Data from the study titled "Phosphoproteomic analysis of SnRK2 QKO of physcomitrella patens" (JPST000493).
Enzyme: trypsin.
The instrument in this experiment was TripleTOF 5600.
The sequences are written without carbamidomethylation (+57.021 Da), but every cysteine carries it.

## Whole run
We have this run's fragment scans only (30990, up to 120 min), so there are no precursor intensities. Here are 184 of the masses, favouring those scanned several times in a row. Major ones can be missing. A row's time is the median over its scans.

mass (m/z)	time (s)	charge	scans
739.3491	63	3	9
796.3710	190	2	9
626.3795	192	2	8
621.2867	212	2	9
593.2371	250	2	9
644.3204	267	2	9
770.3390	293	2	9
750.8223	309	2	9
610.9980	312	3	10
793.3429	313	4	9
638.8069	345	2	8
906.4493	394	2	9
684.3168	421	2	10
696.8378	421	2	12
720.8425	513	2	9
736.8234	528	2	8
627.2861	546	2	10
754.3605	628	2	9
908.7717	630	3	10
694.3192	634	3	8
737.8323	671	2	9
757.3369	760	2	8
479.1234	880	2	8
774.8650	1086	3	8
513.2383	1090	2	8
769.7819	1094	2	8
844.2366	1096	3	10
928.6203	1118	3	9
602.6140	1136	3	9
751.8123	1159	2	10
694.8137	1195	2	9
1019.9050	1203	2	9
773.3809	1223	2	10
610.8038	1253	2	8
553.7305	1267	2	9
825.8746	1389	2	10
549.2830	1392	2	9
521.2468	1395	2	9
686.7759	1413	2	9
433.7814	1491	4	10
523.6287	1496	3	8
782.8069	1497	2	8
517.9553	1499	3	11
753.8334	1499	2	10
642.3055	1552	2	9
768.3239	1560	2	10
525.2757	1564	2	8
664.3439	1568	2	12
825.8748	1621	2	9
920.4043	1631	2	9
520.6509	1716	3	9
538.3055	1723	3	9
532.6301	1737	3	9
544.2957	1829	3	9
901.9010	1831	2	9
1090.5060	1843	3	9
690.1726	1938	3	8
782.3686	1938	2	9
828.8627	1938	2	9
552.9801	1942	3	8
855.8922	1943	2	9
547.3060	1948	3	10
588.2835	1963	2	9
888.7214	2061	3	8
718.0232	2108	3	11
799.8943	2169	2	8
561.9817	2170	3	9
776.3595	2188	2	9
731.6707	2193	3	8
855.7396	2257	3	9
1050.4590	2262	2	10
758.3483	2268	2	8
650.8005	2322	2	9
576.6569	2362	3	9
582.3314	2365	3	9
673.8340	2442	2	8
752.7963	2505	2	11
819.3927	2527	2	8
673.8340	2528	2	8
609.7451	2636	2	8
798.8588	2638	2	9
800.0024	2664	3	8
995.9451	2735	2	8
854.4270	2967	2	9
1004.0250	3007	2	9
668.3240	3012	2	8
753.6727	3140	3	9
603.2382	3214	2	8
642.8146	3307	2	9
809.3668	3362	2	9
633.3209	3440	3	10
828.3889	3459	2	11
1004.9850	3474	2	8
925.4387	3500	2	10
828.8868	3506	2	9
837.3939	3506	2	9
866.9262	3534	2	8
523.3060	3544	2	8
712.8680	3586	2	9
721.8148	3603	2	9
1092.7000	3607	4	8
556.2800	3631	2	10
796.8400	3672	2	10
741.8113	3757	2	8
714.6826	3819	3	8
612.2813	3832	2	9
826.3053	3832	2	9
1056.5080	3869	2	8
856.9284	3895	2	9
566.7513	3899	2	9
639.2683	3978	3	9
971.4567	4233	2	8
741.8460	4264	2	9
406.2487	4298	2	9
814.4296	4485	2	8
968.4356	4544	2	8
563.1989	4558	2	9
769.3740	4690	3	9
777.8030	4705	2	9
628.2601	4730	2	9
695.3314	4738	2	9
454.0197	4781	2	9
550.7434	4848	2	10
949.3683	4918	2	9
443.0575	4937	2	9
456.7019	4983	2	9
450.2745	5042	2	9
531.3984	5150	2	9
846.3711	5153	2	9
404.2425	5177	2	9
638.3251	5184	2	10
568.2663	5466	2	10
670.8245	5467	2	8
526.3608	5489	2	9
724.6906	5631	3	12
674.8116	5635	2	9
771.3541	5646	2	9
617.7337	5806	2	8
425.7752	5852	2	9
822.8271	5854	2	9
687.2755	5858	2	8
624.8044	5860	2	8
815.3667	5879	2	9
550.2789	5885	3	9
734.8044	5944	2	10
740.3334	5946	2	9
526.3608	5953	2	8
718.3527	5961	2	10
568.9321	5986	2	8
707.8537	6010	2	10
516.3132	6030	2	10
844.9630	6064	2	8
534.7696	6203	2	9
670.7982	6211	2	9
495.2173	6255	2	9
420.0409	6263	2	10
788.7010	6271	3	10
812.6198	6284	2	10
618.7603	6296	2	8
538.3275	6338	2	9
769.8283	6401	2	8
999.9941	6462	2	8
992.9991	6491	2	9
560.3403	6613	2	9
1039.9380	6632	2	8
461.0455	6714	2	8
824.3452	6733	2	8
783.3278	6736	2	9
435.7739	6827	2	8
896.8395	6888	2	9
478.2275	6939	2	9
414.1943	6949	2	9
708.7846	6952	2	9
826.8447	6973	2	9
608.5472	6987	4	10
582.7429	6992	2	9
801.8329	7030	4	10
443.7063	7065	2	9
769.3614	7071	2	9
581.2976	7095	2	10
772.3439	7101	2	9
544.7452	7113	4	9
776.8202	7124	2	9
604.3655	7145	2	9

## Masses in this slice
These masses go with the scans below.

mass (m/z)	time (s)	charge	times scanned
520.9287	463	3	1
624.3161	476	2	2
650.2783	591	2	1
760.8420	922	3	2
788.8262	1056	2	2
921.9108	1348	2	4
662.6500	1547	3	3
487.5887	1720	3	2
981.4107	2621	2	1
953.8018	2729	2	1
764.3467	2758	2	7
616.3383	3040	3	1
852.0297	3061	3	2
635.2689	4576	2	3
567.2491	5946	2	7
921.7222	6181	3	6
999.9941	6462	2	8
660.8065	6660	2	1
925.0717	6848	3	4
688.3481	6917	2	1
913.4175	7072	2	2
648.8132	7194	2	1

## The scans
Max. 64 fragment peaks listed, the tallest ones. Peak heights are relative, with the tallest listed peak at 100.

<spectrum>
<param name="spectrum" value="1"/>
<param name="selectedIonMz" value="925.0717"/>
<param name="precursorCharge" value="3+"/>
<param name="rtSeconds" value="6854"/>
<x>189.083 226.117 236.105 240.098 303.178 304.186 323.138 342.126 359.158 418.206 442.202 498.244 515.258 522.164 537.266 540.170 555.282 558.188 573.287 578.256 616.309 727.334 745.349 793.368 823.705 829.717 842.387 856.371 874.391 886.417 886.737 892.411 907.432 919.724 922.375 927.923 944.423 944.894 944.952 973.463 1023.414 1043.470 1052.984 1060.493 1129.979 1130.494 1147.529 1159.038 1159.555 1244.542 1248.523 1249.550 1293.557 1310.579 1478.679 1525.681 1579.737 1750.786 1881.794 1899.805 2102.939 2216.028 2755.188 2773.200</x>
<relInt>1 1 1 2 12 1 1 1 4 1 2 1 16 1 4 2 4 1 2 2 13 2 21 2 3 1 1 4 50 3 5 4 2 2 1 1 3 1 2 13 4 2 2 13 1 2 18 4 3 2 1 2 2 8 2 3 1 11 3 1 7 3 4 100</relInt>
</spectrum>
Best match: TSST(+79.97)TLSQHPQSQYSSVEETPDGAR
Reliability: weak
Could also be: TSS(+79.97)TTLSQHPQSQYSSVEETPDGAR [very weak]; TS(+79.97)STTLSQHPQSQYSSVEETPDGAR [very weak]
Localization is not certain.
Matched peaks, assuming the first:
* 303.178 = y3
* 359.158 = b4-H3PO4
* 418.206 = y4
* 515.258 = y5
* 540.170 = b5-H2O
* 558.188 = b5
* 573.287 = b6-H3PO4
* 616.309 = y6
* 727.334 = y7-H2O
* 745.349 = y7
* 856.371 = y8-H2O
* 874.391 = y8
* 892.411 = precursor-H3PO4 3+
* 944.423 = y17 2+
* 973.463 = y9
* 1023.414 = b9
* 1043.470 = y10-NH3
* 1060.493 = y10
* 1129.979 = b20 2+
* 1130.494 = y11-NH3
* 1147.529 = y11
* 1159.038 = y21 2+
* 1248.523 = b11
* 1249.550 = y22 2+
* 1293.557 = y12-NH3
* 1310.579 = y12
* 1525.681 = y14
* 1750.786 = y16
* 1881.794 = b17-H2O
* 1899.805 = b17
* 2102.939 = y19
* 2216.028 = y20
* 2773.200 = precursor

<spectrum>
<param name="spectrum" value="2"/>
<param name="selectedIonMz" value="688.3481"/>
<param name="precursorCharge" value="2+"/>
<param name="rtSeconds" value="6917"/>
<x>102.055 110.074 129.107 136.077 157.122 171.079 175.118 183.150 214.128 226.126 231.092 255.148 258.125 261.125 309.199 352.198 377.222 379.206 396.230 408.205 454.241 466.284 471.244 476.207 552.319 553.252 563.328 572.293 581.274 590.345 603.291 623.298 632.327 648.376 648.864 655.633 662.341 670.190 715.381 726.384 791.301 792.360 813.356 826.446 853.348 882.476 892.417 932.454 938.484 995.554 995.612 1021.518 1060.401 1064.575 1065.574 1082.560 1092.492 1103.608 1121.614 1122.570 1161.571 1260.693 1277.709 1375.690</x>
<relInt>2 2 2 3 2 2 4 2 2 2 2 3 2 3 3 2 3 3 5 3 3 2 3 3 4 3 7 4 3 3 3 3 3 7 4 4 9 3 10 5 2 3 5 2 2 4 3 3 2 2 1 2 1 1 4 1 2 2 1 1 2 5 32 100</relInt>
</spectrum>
Best match: RGS(+79.97)LGVYPPPPR
Reliability: very strong
Matched peaks:
* 136.077 = Y immonium
* 175.118 = y1
* 214.128 = b2
* 255.148 = y2-NH3
* 352.198 = y3-NH3
* 396.230 = b4-H3PO4
* 466.284 = y4
* 476.207 = b4-H2O
* 552.319 = b6-H3PO4
* 563.328 = y5
* 715.381 = b7-H3PO4
* 726.384 = y6
* 813.356 = b7
* 882.476 = y8
* 892.417 = b8-H2O
* 995.554 = y9
* 1064.575 = y10-H3PO4
* 1103.608 = b11-H3PO4
* 1121.614 = y11-H3PO4

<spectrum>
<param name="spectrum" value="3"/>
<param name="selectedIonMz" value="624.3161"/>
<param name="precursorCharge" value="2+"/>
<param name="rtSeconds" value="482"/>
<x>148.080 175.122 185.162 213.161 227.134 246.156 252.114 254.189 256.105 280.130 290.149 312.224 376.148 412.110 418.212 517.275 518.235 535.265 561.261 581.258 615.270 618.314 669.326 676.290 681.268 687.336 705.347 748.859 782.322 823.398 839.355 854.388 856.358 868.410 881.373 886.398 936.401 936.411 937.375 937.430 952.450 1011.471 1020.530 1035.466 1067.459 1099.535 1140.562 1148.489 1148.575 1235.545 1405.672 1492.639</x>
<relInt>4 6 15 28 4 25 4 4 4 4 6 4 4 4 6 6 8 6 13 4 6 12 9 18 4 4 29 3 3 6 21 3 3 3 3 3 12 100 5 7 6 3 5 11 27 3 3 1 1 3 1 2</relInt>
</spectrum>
Best match: VLVPYDAEDAR
Reliability: very strong
Matched peaks:
* 175.122 = y1
* 185.162 = a2
* 213.161 = b2
* 246.156 = y2
* 312.224 = b3
* 376.148 = internal PYD
* 518.235 = y9 2+
* 561.261 = y5
* 676.290 = y6
* 839.355 = y7
* 936.401 = y8
* 1035.466 = y9
* 1148.575 = y10

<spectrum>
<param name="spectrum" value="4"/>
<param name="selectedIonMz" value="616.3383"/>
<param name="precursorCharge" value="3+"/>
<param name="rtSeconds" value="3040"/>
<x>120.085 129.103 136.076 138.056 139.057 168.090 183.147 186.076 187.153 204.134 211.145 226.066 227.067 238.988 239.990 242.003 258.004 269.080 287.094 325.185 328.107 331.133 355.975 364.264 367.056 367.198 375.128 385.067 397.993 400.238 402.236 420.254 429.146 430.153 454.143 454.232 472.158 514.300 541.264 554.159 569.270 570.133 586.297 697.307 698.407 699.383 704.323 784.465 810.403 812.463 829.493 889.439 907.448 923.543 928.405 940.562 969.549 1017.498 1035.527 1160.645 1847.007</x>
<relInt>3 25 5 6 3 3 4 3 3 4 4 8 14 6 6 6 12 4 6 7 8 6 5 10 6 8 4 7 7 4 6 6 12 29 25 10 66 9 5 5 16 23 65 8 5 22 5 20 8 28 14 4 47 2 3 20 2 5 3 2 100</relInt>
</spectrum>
Best match: RSGLGDILKPLNSEYGK
Reliability: very strong
Matched peaks:
* 129.103 = y1-H2O
* 136.076 = Y immonium
* 204.134 = y2
* 325.185 = internal PLN
* 367.198 = y3
* 454.232 = y8 2+
* 541.264 = internal PLNSE
* 569.270 = b6-NH3
* 586.297 = b6
* 697.307 = y6
* 699.383 = b7
* 704.323 = internal PLNSEY
* 784.465 = a8
* 810.403 = y7
* 812.463 = b8
* 889.439 = y8-H2O
* 907.448 = y8
* 923.543 = b9-NH3
* 940.562 = b9
* 1847.007 = precursor

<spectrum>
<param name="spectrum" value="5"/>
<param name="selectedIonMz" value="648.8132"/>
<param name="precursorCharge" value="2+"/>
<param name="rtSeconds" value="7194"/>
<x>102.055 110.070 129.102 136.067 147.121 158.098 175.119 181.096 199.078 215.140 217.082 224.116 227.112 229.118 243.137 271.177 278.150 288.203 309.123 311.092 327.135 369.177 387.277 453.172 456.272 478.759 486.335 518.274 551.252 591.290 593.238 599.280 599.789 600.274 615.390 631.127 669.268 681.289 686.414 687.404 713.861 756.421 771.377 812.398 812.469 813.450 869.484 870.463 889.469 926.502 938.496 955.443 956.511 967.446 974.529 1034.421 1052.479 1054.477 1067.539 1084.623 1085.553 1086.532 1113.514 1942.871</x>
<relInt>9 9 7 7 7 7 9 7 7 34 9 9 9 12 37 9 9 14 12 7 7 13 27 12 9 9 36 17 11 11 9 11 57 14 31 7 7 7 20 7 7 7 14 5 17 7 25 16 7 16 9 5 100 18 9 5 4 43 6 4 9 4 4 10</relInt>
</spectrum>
Best match: LESGGS(+79.97)AEVVLR
Reliability: very strong
Matched peaks:
* 102.055 = E immonium
* 175.119 = y1
* 215.140 = a2
* 217.082 = internal ES
* 229.118 = internal EV
* 243.137 = b2
* 271.177 = y2-NH3
* 288.203 = y2
* 369.177 = b4-H2O
* 387.277 = y3
* 478.759 = y10-H3PO4 2+
* 486.335 = y4
* 615.390 = y5
* 686.414 = y6
* 812.469 = y8-H3PO4
* 869.484 = y9-H3PO4
* 956.511 = y10-H3PO4
* 967.446 = y9
* 1054.477 = y10
* 1085.553 = y11-H3PO4

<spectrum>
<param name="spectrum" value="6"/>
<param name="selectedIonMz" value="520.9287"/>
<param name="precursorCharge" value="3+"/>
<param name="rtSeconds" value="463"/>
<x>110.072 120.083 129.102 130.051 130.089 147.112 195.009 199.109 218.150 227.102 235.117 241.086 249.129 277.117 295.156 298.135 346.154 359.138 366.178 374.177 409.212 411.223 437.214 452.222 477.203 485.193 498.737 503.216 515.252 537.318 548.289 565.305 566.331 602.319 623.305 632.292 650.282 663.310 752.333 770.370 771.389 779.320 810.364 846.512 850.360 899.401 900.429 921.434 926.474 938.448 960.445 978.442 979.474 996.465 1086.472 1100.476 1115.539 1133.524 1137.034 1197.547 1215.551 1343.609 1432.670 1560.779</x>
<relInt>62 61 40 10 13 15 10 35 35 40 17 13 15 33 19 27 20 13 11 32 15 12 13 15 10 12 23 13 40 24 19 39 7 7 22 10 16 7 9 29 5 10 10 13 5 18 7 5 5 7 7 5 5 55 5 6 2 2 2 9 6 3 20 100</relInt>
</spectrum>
Best match: KADIHPEFFEEAK
Reliability: very strong
Matched peaks:
* 110.072 = H immonium
* 120.083 = F immonium
* 129.102 = y1-H2O
* 130.089 = y1-NH3
* 147.112 = y1
* 199.109 = internal PE-CO
* 218.150 = y2
* 227.102 = internal PE
* 235.117 = internal HP
* 277.117 = internal EF
* 298.135 = b3-NH3
* 366.178 = internal DIH
* 411.223 = b4-NH3
* 437.214 = internal ADIH
* 498.737 = y8 2+
* 515.252 = precursor-NH3 3+
* 548.289 = b5-NH3
* 565.305 = b5
* 623.305 = y5
* 650.282 = internal PEFFE
* 663.310 = b11-H2O 2+
* 770.370 = y6
* 779.320 = internal PEFFEE
* 899.401 = y7
* 921.434 = b8-NH3
* 978.442 = y8-H2O
* 996.465 = y8
* 1133.524 = y9
* 1197.547 = b10-NH3
* 1343.609 = b11
* 1432.670 = y12

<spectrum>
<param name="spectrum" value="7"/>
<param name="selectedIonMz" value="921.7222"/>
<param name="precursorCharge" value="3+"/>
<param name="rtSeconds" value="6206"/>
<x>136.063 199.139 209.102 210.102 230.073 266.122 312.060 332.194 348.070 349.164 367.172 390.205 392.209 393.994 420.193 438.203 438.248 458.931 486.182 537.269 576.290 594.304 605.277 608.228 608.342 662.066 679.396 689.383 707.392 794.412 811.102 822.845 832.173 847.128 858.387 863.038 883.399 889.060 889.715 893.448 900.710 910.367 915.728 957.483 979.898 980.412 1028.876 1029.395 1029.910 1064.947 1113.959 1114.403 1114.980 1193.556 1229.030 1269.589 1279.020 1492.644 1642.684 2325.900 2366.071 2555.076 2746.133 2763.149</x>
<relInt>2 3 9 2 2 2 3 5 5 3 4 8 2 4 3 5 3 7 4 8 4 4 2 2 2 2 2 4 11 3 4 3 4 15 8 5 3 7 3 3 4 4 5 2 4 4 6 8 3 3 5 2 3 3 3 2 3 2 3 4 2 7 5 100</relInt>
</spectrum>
Best match: AHGTAVGLPS(+79.97)DADM(+15.99)GNSEVGHNAM(+15.99)GAGK
Reliability: weak
Could also be: AHGTAVGLPSDADM(+15.99)GNS(+79.97)EVGHNAM(+15.99)GAGK [very weak]
Localization is not certain.
Matched peaks, assuming the first:
* 209.102 = b2
* 266.122 = b3
* 332.194 = y4
* 349.164 = b4-H2O
* 367.172 = b4
* 420.193 = b5-H2O
* 438.203 = b5
* 537.269 = b6
* 576.290 = b7-H2O
* 594.304 = b7
* 689.383 = b8-H2O
* 707.392 = b8
* 858.387 = y9
* 889.060 = precursor-H3PO4 3+
* 915.728 = precursor-H2O 3+
* 979.898 = y20-H3PO4 2+
* 1028.876 = y20 2+
* 1064.947 = y22-H3PO4 2+
* 1113.959 = y22 2+
* 1229.030 = y26-H3PO4 2+
* 1269.589 = y13-H2O
* 1492.644 = b16-H3PO4
* 2555.076 = y26
* 2763.149 = precursor

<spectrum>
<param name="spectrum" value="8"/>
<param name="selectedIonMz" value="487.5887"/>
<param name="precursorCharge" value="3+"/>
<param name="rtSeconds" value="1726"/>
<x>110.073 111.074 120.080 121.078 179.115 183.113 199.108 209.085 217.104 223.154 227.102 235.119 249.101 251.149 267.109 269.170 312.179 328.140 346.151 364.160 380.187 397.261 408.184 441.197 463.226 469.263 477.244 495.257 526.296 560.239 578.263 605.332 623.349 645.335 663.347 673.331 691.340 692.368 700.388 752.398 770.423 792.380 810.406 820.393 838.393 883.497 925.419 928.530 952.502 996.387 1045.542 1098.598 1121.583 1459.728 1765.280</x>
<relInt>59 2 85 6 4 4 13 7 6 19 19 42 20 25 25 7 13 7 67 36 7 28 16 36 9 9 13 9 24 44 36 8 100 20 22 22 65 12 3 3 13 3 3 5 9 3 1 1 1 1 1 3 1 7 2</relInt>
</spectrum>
Best match: HPEVDLFPEHLK
Reliability: very strong
Matched peaks:
* 110.073 = H immonium
* 120.080 = F immonium
* 199.108 = internal PE-CO
* 217.104 = b2-H2O
* 223.154 = internal HL-CO
* 227.102 = internal PE
* 235.119 = b2
* 251.149 = internal HL
* 267.109 = internal EH
* 312.179 = y5 2+
* 346.151 = b3-H2O
* 364.160 = b3
* 397.261 = y3
* 441.197 = internal PEVD
* 463.226 = b4
* 477.244 = internal PEHL
* 526.296 = y4
* 560.239 = b5-H2O
* 578.263 = b5
* 605.332 = y5-H2O
* 623.349 = y5
* 663.347 = a6
* 673.331 = b6-H2O
* 691.340 = b6
* 752.398 = y6-H2O
* 770.423 = y6
* 820.393 = b7-H2O
* 838.393 = b7
* 883.497 = y7

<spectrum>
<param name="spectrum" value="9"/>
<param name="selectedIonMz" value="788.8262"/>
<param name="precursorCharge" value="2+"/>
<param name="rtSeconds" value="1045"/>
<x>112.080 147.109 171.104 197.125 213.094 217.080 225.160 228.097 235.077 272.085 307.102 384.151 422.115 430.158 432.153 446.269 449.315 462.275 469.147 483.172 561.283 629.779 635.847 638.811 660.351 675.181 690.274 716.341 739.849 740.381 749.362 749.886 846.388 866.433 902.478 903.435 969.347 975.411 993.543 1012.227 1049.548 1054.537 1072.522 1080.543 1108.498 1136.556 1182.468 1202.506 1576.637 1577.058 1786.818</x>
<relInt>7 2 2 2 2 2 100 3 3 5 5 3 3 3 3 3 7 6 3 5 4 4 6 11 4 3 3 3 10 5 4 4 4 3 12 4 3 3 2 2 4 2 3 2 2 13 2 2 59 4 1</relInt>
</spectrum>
Best match: SDS(+79.97)ASM(+15.99)IEVDDAIK
Reliability: moderate
Could also be: S(+79.97)DSASM(+15.99)IEVDDAIK [very weak]
Localization is not certain.
Matched peaks, assuming the first:
* 272.085 = b3-H3PO4
* 430.158 = b5-H3PO4
* 446.269 = y4
* 561.283 = y5
* 638.811 = y12-H3PO4 2+
* 660.351 = y6
* 675.181 = b6
* 690.274 = b7-H3PO4
* 739.849 = precursor-H3PO4 2+
* 902.478 = y8
* 1136.556 = y10
* 1576.637 = precursor

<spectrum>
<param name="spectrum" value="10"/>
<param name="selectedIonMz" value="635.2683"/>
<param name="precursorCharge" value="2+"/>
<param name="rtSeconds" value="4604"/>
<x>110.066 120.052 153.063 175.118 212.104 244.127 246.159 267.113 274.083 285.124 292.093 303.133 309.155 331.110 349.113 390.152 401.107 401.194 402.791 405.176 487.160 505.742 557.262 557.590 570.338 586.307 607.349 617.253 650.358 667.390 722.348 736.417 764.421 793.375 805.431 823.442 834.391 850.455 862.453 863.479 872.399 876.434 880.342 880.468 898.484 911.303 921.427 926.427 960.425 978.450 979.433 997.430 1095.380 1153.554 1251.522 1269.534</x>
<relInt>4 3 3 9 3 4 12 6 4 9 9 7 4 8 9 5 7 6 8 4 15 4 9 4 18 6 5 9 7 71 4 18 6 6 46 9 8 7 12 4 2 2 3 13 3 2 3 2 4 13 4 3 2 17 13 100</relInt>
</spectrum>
Best match: GSM(+15.99)GSS(+79.97)PPNLAR
Reliability: very strong
Matched peaks:
* 175.118 = y1
* 246.159 = y2
* 274.083 = b3-H2O
* 292.093 = b3
* 309.155 = internal PPN
* 331.110 = b4-H2O
* 349.113 = b4
* 570.338 = y5
* 650.358 = y6-NH3
* 667.390 = y6
* 736.417 = y7-H3PO4
* 823.442 = y8-H3PO4
* 834.391 = y7
* 880.468 = y9-H3PO4
* 911.303 = b9
* 921.427 = y8
* 960.425 = y9-H2O
* 978.450 = y9
* 997.430 = b11-H3PO4
* 1269.534 = precursor

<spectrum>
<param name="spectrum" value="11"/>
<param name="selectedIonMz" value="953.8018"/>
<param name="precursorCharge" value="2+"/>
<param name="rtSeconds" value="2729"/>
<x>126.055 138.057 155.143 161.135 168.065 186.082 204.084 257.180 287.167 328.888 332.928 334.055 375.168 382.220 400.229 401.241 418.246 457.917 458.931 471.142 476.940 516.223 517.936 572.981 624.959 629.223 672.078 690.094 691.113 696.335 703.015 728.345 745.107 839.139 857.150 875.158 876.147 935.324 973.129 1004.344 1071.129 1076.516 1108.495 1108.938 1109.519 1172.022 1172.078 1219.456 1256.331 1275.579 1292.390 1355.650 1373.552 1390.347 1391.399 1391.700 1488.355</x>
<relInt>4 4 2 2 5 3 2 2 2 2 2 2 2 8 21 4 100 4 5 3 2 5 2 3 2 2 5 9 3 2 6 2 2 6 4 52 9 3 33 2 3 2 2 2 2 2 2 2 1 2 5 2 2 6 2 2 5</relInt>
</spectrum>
Best match: unassigned

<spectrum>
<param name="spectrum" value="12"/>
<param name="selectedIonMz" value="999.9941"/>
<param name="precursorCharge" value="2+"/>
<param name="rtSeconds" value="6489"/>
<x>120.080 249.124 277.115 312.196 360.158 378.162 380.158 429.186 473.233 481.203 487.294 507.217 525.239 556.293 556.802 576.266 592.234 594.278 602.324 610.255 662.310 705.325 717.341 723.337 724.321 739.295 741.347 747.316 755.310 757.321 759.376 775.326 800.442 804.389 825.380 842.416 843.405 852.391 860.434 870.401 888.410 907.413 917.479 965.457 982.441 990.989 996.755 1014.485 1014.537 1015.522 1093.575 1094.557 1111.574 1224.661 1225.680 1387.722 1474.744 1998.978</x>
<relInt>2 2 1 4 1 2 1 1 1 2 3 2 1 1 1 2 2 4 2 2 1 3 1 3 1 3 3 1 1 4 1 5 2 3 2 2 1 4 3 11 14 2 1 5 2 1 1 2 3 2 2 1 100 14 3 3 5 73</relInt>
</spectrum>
Best match: FETFSYLPPLSDDQIAR
Reliability: very strong
Matched peaks:
* 120.080 = F immonium
* 249.124 = a2
* 277.115 = b2
* 360.158 = b3-H2O
* 378.162 = b3
* 487.294 = y4
* 507.217 = b4-H2O
* 525.239 = b4
* 556.293 = y10 2+
* 602.324 = y5
* 717.341 = y6
* 757.321 = b6-H2O
* 775.326 = b6
* 804.389 = y7
* 870.401 = b7-H2O
* 888.410 = b7
* 917.479 = y8
* 990.989 = precursor-H2O 2+
* 1014.537 = y9
* 1093.575 = y10-H2O
* 1094.557 = y10-NH3
* 1111.574 = y10
* 1224.661 = y11
* 1387.722 = y12
* 1474.744 = y13
* 1998.978 = precursor

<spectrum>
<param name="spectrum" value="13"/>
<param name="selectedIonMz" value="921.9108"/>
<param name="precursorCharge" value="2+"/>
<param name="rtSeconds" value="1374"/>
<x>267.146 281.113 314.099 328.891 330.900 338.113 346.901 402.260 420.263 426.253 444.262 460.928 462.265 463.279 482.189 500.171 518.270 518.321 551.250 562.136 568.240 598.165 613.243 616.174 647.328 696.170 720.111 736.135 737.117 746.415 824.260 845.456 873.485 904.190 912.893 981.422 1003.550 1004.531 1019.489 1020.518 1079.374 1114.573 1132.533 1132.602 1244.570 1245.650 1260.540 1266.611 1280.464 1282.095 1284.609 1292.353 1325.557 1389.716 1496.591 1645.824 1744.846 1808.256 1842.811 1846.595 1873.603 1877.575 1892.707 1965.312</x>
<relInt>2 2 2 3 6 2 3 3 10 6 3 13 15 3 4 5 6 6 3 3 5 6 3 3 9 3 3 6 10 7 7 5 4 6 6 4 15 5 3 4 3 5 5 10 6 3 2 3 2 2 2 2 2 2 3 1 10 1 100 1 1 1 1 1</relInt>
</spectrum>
Best match: DGGGS(+79.97)GSIEGTVVEGNSIK
Reliability: moderate
Could also be: DGGGSGS(+79.97)IEGTVVEGNSIK [very weak]
Localization is not certain.
Matched peaks, assuming the first:
* 500.171 = b7-H3PO4
* 647.328 = y6
* 746.415 = y7
* 912.893 = precursor-H2O 2+
* 1003.550 = y10
* 1114.573 = y11-H2O
* 1132.602 = y11
* 1245.650 = y12
* 1389.716 = y14
* 1496.591 = b16
* 1842.811 = precursor

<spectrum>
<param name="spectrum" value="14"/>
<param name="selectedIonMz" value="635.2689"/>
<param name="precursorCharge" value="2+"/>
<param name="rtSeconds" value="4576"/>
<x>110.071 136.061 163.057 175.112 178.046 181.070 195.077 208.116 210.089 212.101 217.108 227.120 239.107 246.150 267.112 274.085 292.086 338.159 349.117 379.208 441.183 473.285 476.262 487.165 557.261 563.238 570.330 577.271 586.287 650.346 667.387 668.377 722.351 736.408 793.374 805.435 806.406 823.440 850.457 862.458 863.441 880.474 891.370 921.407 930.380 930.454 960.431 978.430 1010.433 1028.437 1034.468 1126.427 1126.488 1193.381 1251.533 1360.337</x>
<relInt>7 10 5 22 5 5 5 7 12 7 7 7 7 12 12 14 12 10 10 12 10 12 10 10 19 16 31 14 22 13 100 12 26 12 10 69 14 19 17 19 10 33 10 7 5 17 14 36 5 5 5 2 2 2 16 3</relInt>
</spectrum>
Same precursor as scan 10 and at about the same time. The peaks in common include that scan's b4, y5, y6, y8 and y9.
Best match: GSM(+15.99)GSS(+79.97)PPNLAR
Reliability: very strong
Matched peaks:
* 212.101 = internal PN
* 246.150 = y2
* 274.085 = b3-H2O
* 349.117 = b4
* 473.285 = y4
* 563.238 = y10 2+
* 570.330 = y5
* 586.287 = precursor-H3PO4 2+
* 650.346 = y6-NH3
* 667.387 = y6
* 736.408 = y7-H3PO4
* 823.440 = y8-H3PO4
* 880.474 = y9-H3PO4
* 921.407 = y8
* 960.431 = y9-H2O
* 978.430 = y9

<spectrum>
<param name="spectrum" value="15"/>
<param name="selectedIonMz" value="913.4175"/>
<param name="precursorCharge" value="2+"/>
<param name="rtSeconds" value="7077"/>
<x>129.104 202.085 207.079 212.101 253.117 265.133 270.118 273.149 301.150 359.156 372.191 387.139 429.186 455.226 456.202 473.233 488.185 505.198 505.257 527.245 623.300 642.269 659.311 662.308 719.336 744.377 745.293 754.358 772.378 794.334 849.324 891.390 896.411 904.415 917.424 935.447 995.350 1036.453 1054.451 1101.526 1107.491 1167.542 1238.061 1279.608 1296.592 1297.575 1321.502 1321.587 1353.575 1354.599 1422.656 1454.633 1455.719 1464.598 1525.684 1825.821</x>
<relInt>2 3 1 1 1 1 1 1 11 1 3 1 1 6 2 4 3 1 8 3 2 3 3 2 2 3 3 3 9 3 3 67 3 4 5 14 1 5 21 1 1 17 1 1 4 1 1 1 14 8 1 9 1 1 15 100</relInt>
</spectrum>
Best match: NSVATGELYPCETQEK
Reliability: very strong
Matched peaks:
* 129.104 = y1-H2O
* 202.085 = b2
* 301.150 = b3
* 359.156 = internal ETQ
* 372.191 = b4
* 455.226 = b5-H2O
* 456.202 = b5-NH3
* 473.233 = b5
* 488.185 = internal PCET
* 505.257 = y4
* 642.269 = b7-NH3
* 659.311 = b7
* 754.358 = b8-H2O
* 772.378 = b8
* 794.334 = y6
* 891.390 = y7
* 904.415 = precursor-H2O 2+
* 917.424 = b9-H2O
* 935.447 = b9
* 1036.453 = y8-H2O
* 1054.451 = y8
* 1167.542 = y9
* 1296.592 = y10
* 1321.587 = b12
* 1353.575 = y11
* 1454.633 = y12
* 1525.684 = y13
* 1825.821 = precursor

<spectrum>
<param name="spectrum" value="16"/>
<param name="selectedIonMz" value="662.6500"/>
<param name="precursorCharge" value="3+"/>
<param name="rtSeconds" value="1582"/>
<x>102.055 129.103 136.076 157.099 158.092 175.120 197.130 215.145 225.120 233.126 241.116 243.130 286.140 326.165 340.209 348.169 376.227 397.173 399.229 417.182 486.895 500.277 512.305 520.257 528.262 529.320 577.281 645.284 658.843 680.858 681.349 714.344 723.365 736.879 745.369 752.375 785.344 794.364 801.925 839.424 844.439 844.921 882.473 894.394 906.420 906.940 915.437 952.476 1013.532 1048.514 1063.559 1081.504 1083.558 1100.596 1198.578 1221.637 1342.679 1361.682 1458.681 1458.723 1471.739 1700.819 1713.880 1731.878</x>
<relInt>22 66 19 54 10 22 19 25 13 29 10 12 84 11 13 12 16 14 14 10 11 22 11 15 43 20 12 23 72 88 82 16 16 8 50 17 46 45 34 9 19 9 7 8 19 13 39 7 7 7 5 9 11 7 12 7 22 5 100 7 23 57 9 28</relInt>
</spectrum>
Best match: GVEIEPYSSLNTS(+79.97)PTRR
Reliability: strong
Could also be: GVEIEPYSSLNT(+79.97)SPTRR [very weak]
Localization is not certain.
Matched peaks, assuming the first:
* 102.055 = E immonium
* 129.103 = a2
* 136.076 = Y immonium
* 157.099 = b2
* 158.092 = y1-NH3
* 175.120 = y1
* 286.140 = b3
* 399.229 = b4
* 500.277 = a5
* 512.305 = y4-NH3
* 528.262 = b5
* 529.320 = y4
* 680.858 = y12-H3PO4 2+
* 745.369 = y13-H3PO4 2+
* 785.344 = y13-H2O 2+
* 794.364 = y13 2+
* 801.925 = y14-H3PO4 2+
* 894.394 = y7-NH3
* 906.420 = b16 2+
* 915.437 = y15 2+
* 1013.532 = y9-H3PO4
* 1100.596 = y10-H3PO4
* 1198.578 = y10
* 1458.681 = y12
* 1700.819 = y14
* 1713.880 = b16-H3PO4
* 1731.878 = y15-H3PO4

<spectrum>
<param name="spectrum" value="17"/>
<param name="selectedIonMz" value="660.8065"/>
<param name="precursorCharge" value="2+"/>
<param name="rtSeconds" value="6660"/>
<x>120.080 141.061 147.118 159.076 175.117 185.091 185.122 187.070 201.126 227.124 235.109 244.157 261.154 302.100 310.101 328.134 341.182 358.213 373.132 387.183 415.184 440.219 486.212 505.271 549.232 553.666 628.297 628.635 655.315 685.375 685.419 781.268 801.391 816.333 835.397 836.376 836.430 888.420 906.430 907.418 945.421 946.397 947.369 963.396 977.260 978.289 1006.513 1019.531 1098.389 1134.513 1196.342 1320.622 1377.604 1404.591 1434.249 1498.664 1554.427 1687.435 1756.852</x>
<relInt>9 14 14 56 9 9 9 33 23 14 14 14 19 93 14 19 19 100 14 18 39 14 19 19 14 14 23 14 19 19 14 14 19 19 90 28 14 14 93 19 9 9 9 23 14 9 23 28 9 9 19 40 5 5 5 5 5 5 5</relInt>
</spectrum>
Best match: DADLASNEFPNK
Reliability: very strong
Matched peaks:
* 120.080 = F immonium
* 159.076 = a2
* 187.070 = b2
* 261.154 = y2
* 302.100 = b3
* 341.182 = y3-NH3
* 358.213 = y3
* 415.184 = b4
* 486.212 = b5
* 505.271 = y4
* 816.333 = b8
* 835.397 = y7
* 888.420 = y8-H2O
* 906.430 = y8
* 946.397 = b9-NH3
* 963.396 = b9
* 1019.531 = y9

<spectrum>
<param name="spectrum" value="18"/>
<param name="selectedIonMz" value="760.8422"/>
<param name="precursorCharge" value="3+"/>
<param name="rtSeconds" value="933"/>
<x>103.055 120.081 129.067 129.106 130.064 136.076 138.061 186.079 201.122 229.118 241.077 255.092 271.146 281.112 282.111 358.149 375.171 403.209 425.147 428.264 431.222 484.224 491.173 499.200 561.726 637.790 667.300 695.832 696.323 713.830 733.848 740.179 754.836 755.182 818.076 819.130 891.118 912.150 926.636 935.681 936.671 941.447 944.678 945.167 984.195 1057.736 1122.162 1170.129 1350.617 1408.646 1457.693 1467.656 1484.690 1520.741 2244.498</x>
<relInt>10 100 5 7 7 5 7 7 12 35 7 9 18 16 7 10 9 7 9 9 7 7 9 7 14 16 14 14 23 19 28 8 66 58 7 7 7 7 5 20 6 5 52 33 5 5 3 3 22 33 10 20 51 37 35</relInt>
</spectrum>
Best match: unidentified

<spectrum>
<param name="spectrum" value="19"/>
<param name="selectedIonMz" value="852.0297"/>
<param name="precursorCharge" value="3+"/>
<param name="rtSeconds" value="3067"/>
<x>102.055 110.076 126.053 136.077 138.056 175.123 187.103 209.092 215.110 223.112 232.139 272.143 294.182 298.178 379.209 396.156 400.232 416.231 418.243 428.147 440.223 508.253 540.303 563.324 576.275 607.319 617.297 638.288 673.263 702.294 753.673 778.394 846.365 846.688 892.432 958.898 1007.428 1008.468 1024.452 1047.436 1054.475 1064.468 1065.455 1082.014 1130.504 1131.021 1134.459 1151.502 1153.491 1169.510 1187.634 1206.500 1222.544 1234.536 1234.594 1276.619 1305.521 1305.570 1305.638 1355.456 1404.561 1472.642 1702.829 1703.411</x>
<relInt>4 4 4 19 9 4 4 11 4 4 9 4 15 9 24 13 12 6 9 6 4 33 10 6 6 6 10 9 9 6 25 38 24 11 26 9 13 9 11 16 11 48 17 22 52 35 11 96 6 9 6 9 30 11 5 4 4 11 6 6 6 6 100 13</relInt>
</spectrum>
Best match: TLT(+79.97)LETNNDSYASGDNGNVEFGR
Reliability: moderate
Could also be: T(+79.97)LTLETNNDSYASGDNGNVEFGR [very weak]
Localization is not certain.
Matched peaks, assuming the first:
* 102.055 = E immonium
* 136.077 = Y immonium
* 215.110 = y2-NH3
* 232.139 = y2
* 298.178 = b3-H3PO4
* 379.209 = y3
* 396.156 = b3
* 508.253 = y4
* 540.303 = b5-H3PO4
* 607.319 = y5
* 638.288 = b5
* 778.394 = y7
* 846.365 = precursor-NH3 3+
* 892.432 = y8
* 958.898 = y18 2+
* 1047.436 = y10-NH3
* 1064.468 = y10
* 1134.459 = y11-NH3
* 1151.502 = y11
* 1222.544 = y12
* 1234.536 = b11-H3PO4
* 1305.570 = b12-H3PO4
* 1472.642 = y14

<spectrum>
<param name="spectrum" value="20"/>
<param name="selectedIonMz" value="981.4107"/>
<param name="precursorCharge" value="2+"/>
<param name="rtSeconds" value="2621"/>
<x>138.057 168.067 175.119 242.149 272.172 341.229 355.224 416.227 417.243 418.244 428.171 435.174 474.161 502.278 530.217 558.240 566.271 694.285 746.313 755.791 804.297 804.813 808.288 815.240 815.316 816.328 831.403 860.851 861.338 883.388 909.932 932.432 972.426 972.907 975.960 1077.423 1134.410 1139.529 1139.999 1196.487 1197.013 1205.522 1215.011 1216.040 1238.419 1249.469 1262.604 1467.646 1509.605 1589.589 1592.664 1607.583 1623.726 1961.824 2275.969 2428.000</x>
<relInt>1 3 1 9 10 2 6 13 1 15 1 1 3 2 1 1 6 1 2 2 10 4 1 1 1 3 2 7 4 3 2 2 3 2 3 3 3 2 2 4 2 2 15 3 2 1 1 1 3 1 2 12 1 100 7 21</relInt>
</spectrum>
Best match: LQLPTCDGYVDCST(+79.97)PR
Reliability: strong
Could also be: LQLPTCDGYVDCS(+79.97)TPR [very weak]
Localization is not certain.
Matched peaks, assuming the first:
* 175.119 = y1
* 242.149 = b2
* 272.172 = y2
* 435.174 = y3-H2O
* 804.297 = y13 2+
* 860.851 = y14 2+
* 932.432 = precursor-H3PO4 2+
* 972.907 = precursor-NH3 2+
* 1077.423 = y8
* 1134.410 = y9
* 1249.469 = y10
* 1509.605 = b13
* 1589.589 = y13-H2O
* 1592.664 = b14-H3PO4
* 1607.583 = y13
* 1961.824 = precursor

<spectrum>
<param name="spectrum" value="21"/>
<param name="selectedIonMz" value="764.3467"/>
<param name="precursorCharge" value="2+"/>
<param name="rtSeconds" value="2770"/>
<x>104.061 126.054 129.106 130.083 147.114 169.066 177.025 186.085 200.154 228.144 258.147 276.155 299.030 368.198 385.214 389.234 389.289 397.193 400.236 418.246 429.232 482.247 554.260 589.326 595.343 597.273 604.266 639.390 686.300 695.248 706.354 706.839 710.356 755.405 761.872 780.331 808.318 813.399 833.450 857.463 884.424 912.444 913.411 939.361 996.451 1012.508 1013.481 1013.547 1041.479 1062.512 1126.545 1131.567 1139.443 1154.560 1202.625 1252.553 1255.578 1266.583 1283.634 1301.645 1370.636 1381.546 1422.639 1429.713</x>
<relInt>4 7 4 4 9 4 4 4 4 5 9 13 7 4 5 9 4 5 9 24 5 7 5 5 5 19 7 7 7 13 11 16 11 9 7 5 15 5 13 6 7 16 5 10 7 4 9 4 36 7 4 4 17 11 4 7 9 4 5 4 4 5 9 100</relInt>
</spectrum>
Best match: RAAS(+79.97)NDLMAELEK
Reliability: very strong
Matched peaks:
* 147.114 = y1
* 200.154 = a2
* 228.144 = b2
* 258.147 = y2-H2O
* 276.155 = y2
* 368.198 = b4-H3PO4
* 389.234 = y3
* 482.247 = b5-H3PO4
* 589.326 = y5
* 597.273 = b6-H3PO4
* 686.300 = y12 2+
* 695.248 = b6
* 710.356 = b7-H3PO4
* 833.450 = y7
* 912.444 = b9-H3PO4
* 939.361 = b8
* 1041.479 = b10-H3PO4
* 1062.512 = y9
* 1139.443 = b10
* 1154.560 = b11-H3PO4
* 1252.553 = b11

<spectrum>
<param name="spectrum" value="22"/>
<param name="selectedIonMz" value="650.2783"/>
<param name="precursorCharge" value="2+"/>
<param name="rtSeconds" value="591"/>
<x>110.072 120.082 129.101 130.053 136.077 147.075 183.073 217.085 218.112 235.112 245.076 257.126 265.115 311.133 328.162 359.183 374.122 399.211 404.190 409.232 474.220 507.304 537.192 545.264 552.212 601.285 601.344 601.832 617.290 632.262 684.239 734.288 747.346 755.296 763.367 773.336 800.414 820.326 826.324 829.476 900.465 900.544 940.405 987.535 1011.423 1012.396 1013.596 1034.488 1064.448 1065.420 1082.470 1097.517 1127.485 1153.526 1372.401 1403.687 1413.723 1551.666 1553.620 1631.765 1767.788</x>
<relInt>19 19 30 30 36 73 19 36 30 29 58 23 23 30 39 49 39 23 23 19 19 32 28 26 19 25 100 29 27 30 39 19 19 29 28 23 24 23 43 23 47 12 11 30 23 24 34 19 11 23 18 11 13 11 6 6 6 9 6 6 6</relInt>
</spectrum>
Best match: DEEYFAANAAAQ
Reliability: very strong
Matched peaks:
* 120.082 = F immonium
* 136.077 = Y immonium
* 147.075 = y1
* 217.085 = a2
* 218.112 = y2
* 245.076 = b2
* 328.162 = internal AANA
* 374.122 = b3
* 404.190 = internal FAAN
* 537.192 = b4
* 545.264 = y6
* 684.239 = b5
* 755.296 = b6
* 763.367 = y8
* 826.324 = b7
* 1011.423 = b9
* 1064.448 = b10-H2O
* 1065.420 = b10-NH3

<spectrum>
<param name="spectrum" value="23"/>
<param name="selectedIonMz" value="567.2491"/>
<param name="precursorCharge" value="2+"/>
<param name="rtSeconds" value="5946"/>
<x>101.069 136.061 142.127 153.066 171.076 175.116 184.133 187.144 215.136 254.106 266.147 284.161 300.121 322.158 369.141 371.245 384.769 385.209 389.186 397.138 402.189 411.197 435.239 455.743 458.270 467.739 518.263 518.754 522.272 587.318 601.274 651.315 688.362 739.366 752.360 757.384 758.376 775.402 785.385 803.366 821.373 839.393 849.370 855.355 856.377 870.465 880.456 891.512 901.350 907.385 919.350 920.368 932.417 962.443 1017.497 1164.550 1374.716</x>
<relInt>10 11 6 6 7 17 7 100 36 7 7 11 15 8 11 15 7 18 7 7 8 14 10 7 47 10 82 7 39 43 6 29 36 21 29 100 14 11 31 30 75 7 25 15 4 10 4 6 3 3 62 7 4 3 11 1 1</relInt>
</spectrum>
Best match: TLS(+79.97)TESLM(+15.99)R
Reliability: very strong
Matched peaks:
* 175.116 = y1
* 187.144 = a2
* 215.136 = b2
* 284.161 = b3-H3PO4
* 322.158 = y2
* 385.209 = b4-H3PO4
* 411.197 = y7-H3PO4 2+
* 435.239 = y3
* 458.270 = y4-CH4SO
* 467.739 = y8-H3PO4 2+
* 518.263 = precursor-H3PO4 2+
* 522.272 = y4
* 587.318 = y5-CH4SO
* 601.274 = b6-H3PO4
* 651.315 = y5
* 688.362 = y6-CH4SO
* 752.360 = y6
* 821.373 = y7-H3PO4
* 855.355 = y7-CH4SO
* 901.350 = y7-H2O
* 919.350 = y7

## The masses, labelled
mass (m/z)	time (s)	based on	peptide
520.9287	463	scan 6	KADIHPEFFEEAK
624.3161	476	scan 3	VLVPYDAEDAR
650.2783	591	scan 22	DEEYFAANAAAQ
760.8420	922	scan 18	not assigned
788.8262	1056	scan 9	SDS(+79.97)ASM(+15.99)IEVDDAIK (site uncertain)
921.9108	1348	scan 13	DGGGS(+79.97)GSIEGTVVEGNSIK (site uncertain)
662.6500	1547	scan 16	GVEIEPYSSLNTS(+79.97)PTRR (site uncertain)
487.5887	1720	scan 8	HPEVDLFPEHLK
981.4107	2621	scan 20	LQLPTCDGYVDCST(+79.97)PR (site uncertain)
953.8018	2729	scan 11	not assigned
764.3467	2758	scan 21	RAAS(+79.97)NDLMAELEK
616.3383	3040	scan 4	RSGLGDILKPLNSEYGK
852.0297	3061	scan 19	TLT(+79.97)LETNNDSYASGDNGNVEFGR (site uncertain)
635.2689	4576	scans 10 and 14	GSM(+15.99)GSS(+79.97)PPNLAR
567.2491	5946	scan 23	TLS(+79.97)TESLM(+15.99)R
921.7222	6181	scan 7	AHGTAVGLPS(+79.97)DADM(+15.99)GNSEVGHNAM(+15.99)GAGK (site uncertain)
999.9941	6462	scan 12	FETFSYLPPLSDDQIAR
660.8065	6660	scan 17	DADLASNEFPNK
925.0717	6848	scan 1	TSST(+79.97)TLSQHPQSQYSSVEETPDGAR (site uncertain)
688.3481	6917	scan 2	RGS(+79.97)LGVYPPPPR
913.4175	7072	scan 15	NSVATGELYPCETQEK
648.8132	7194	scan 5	LESGGS(+79.97)AEVVLR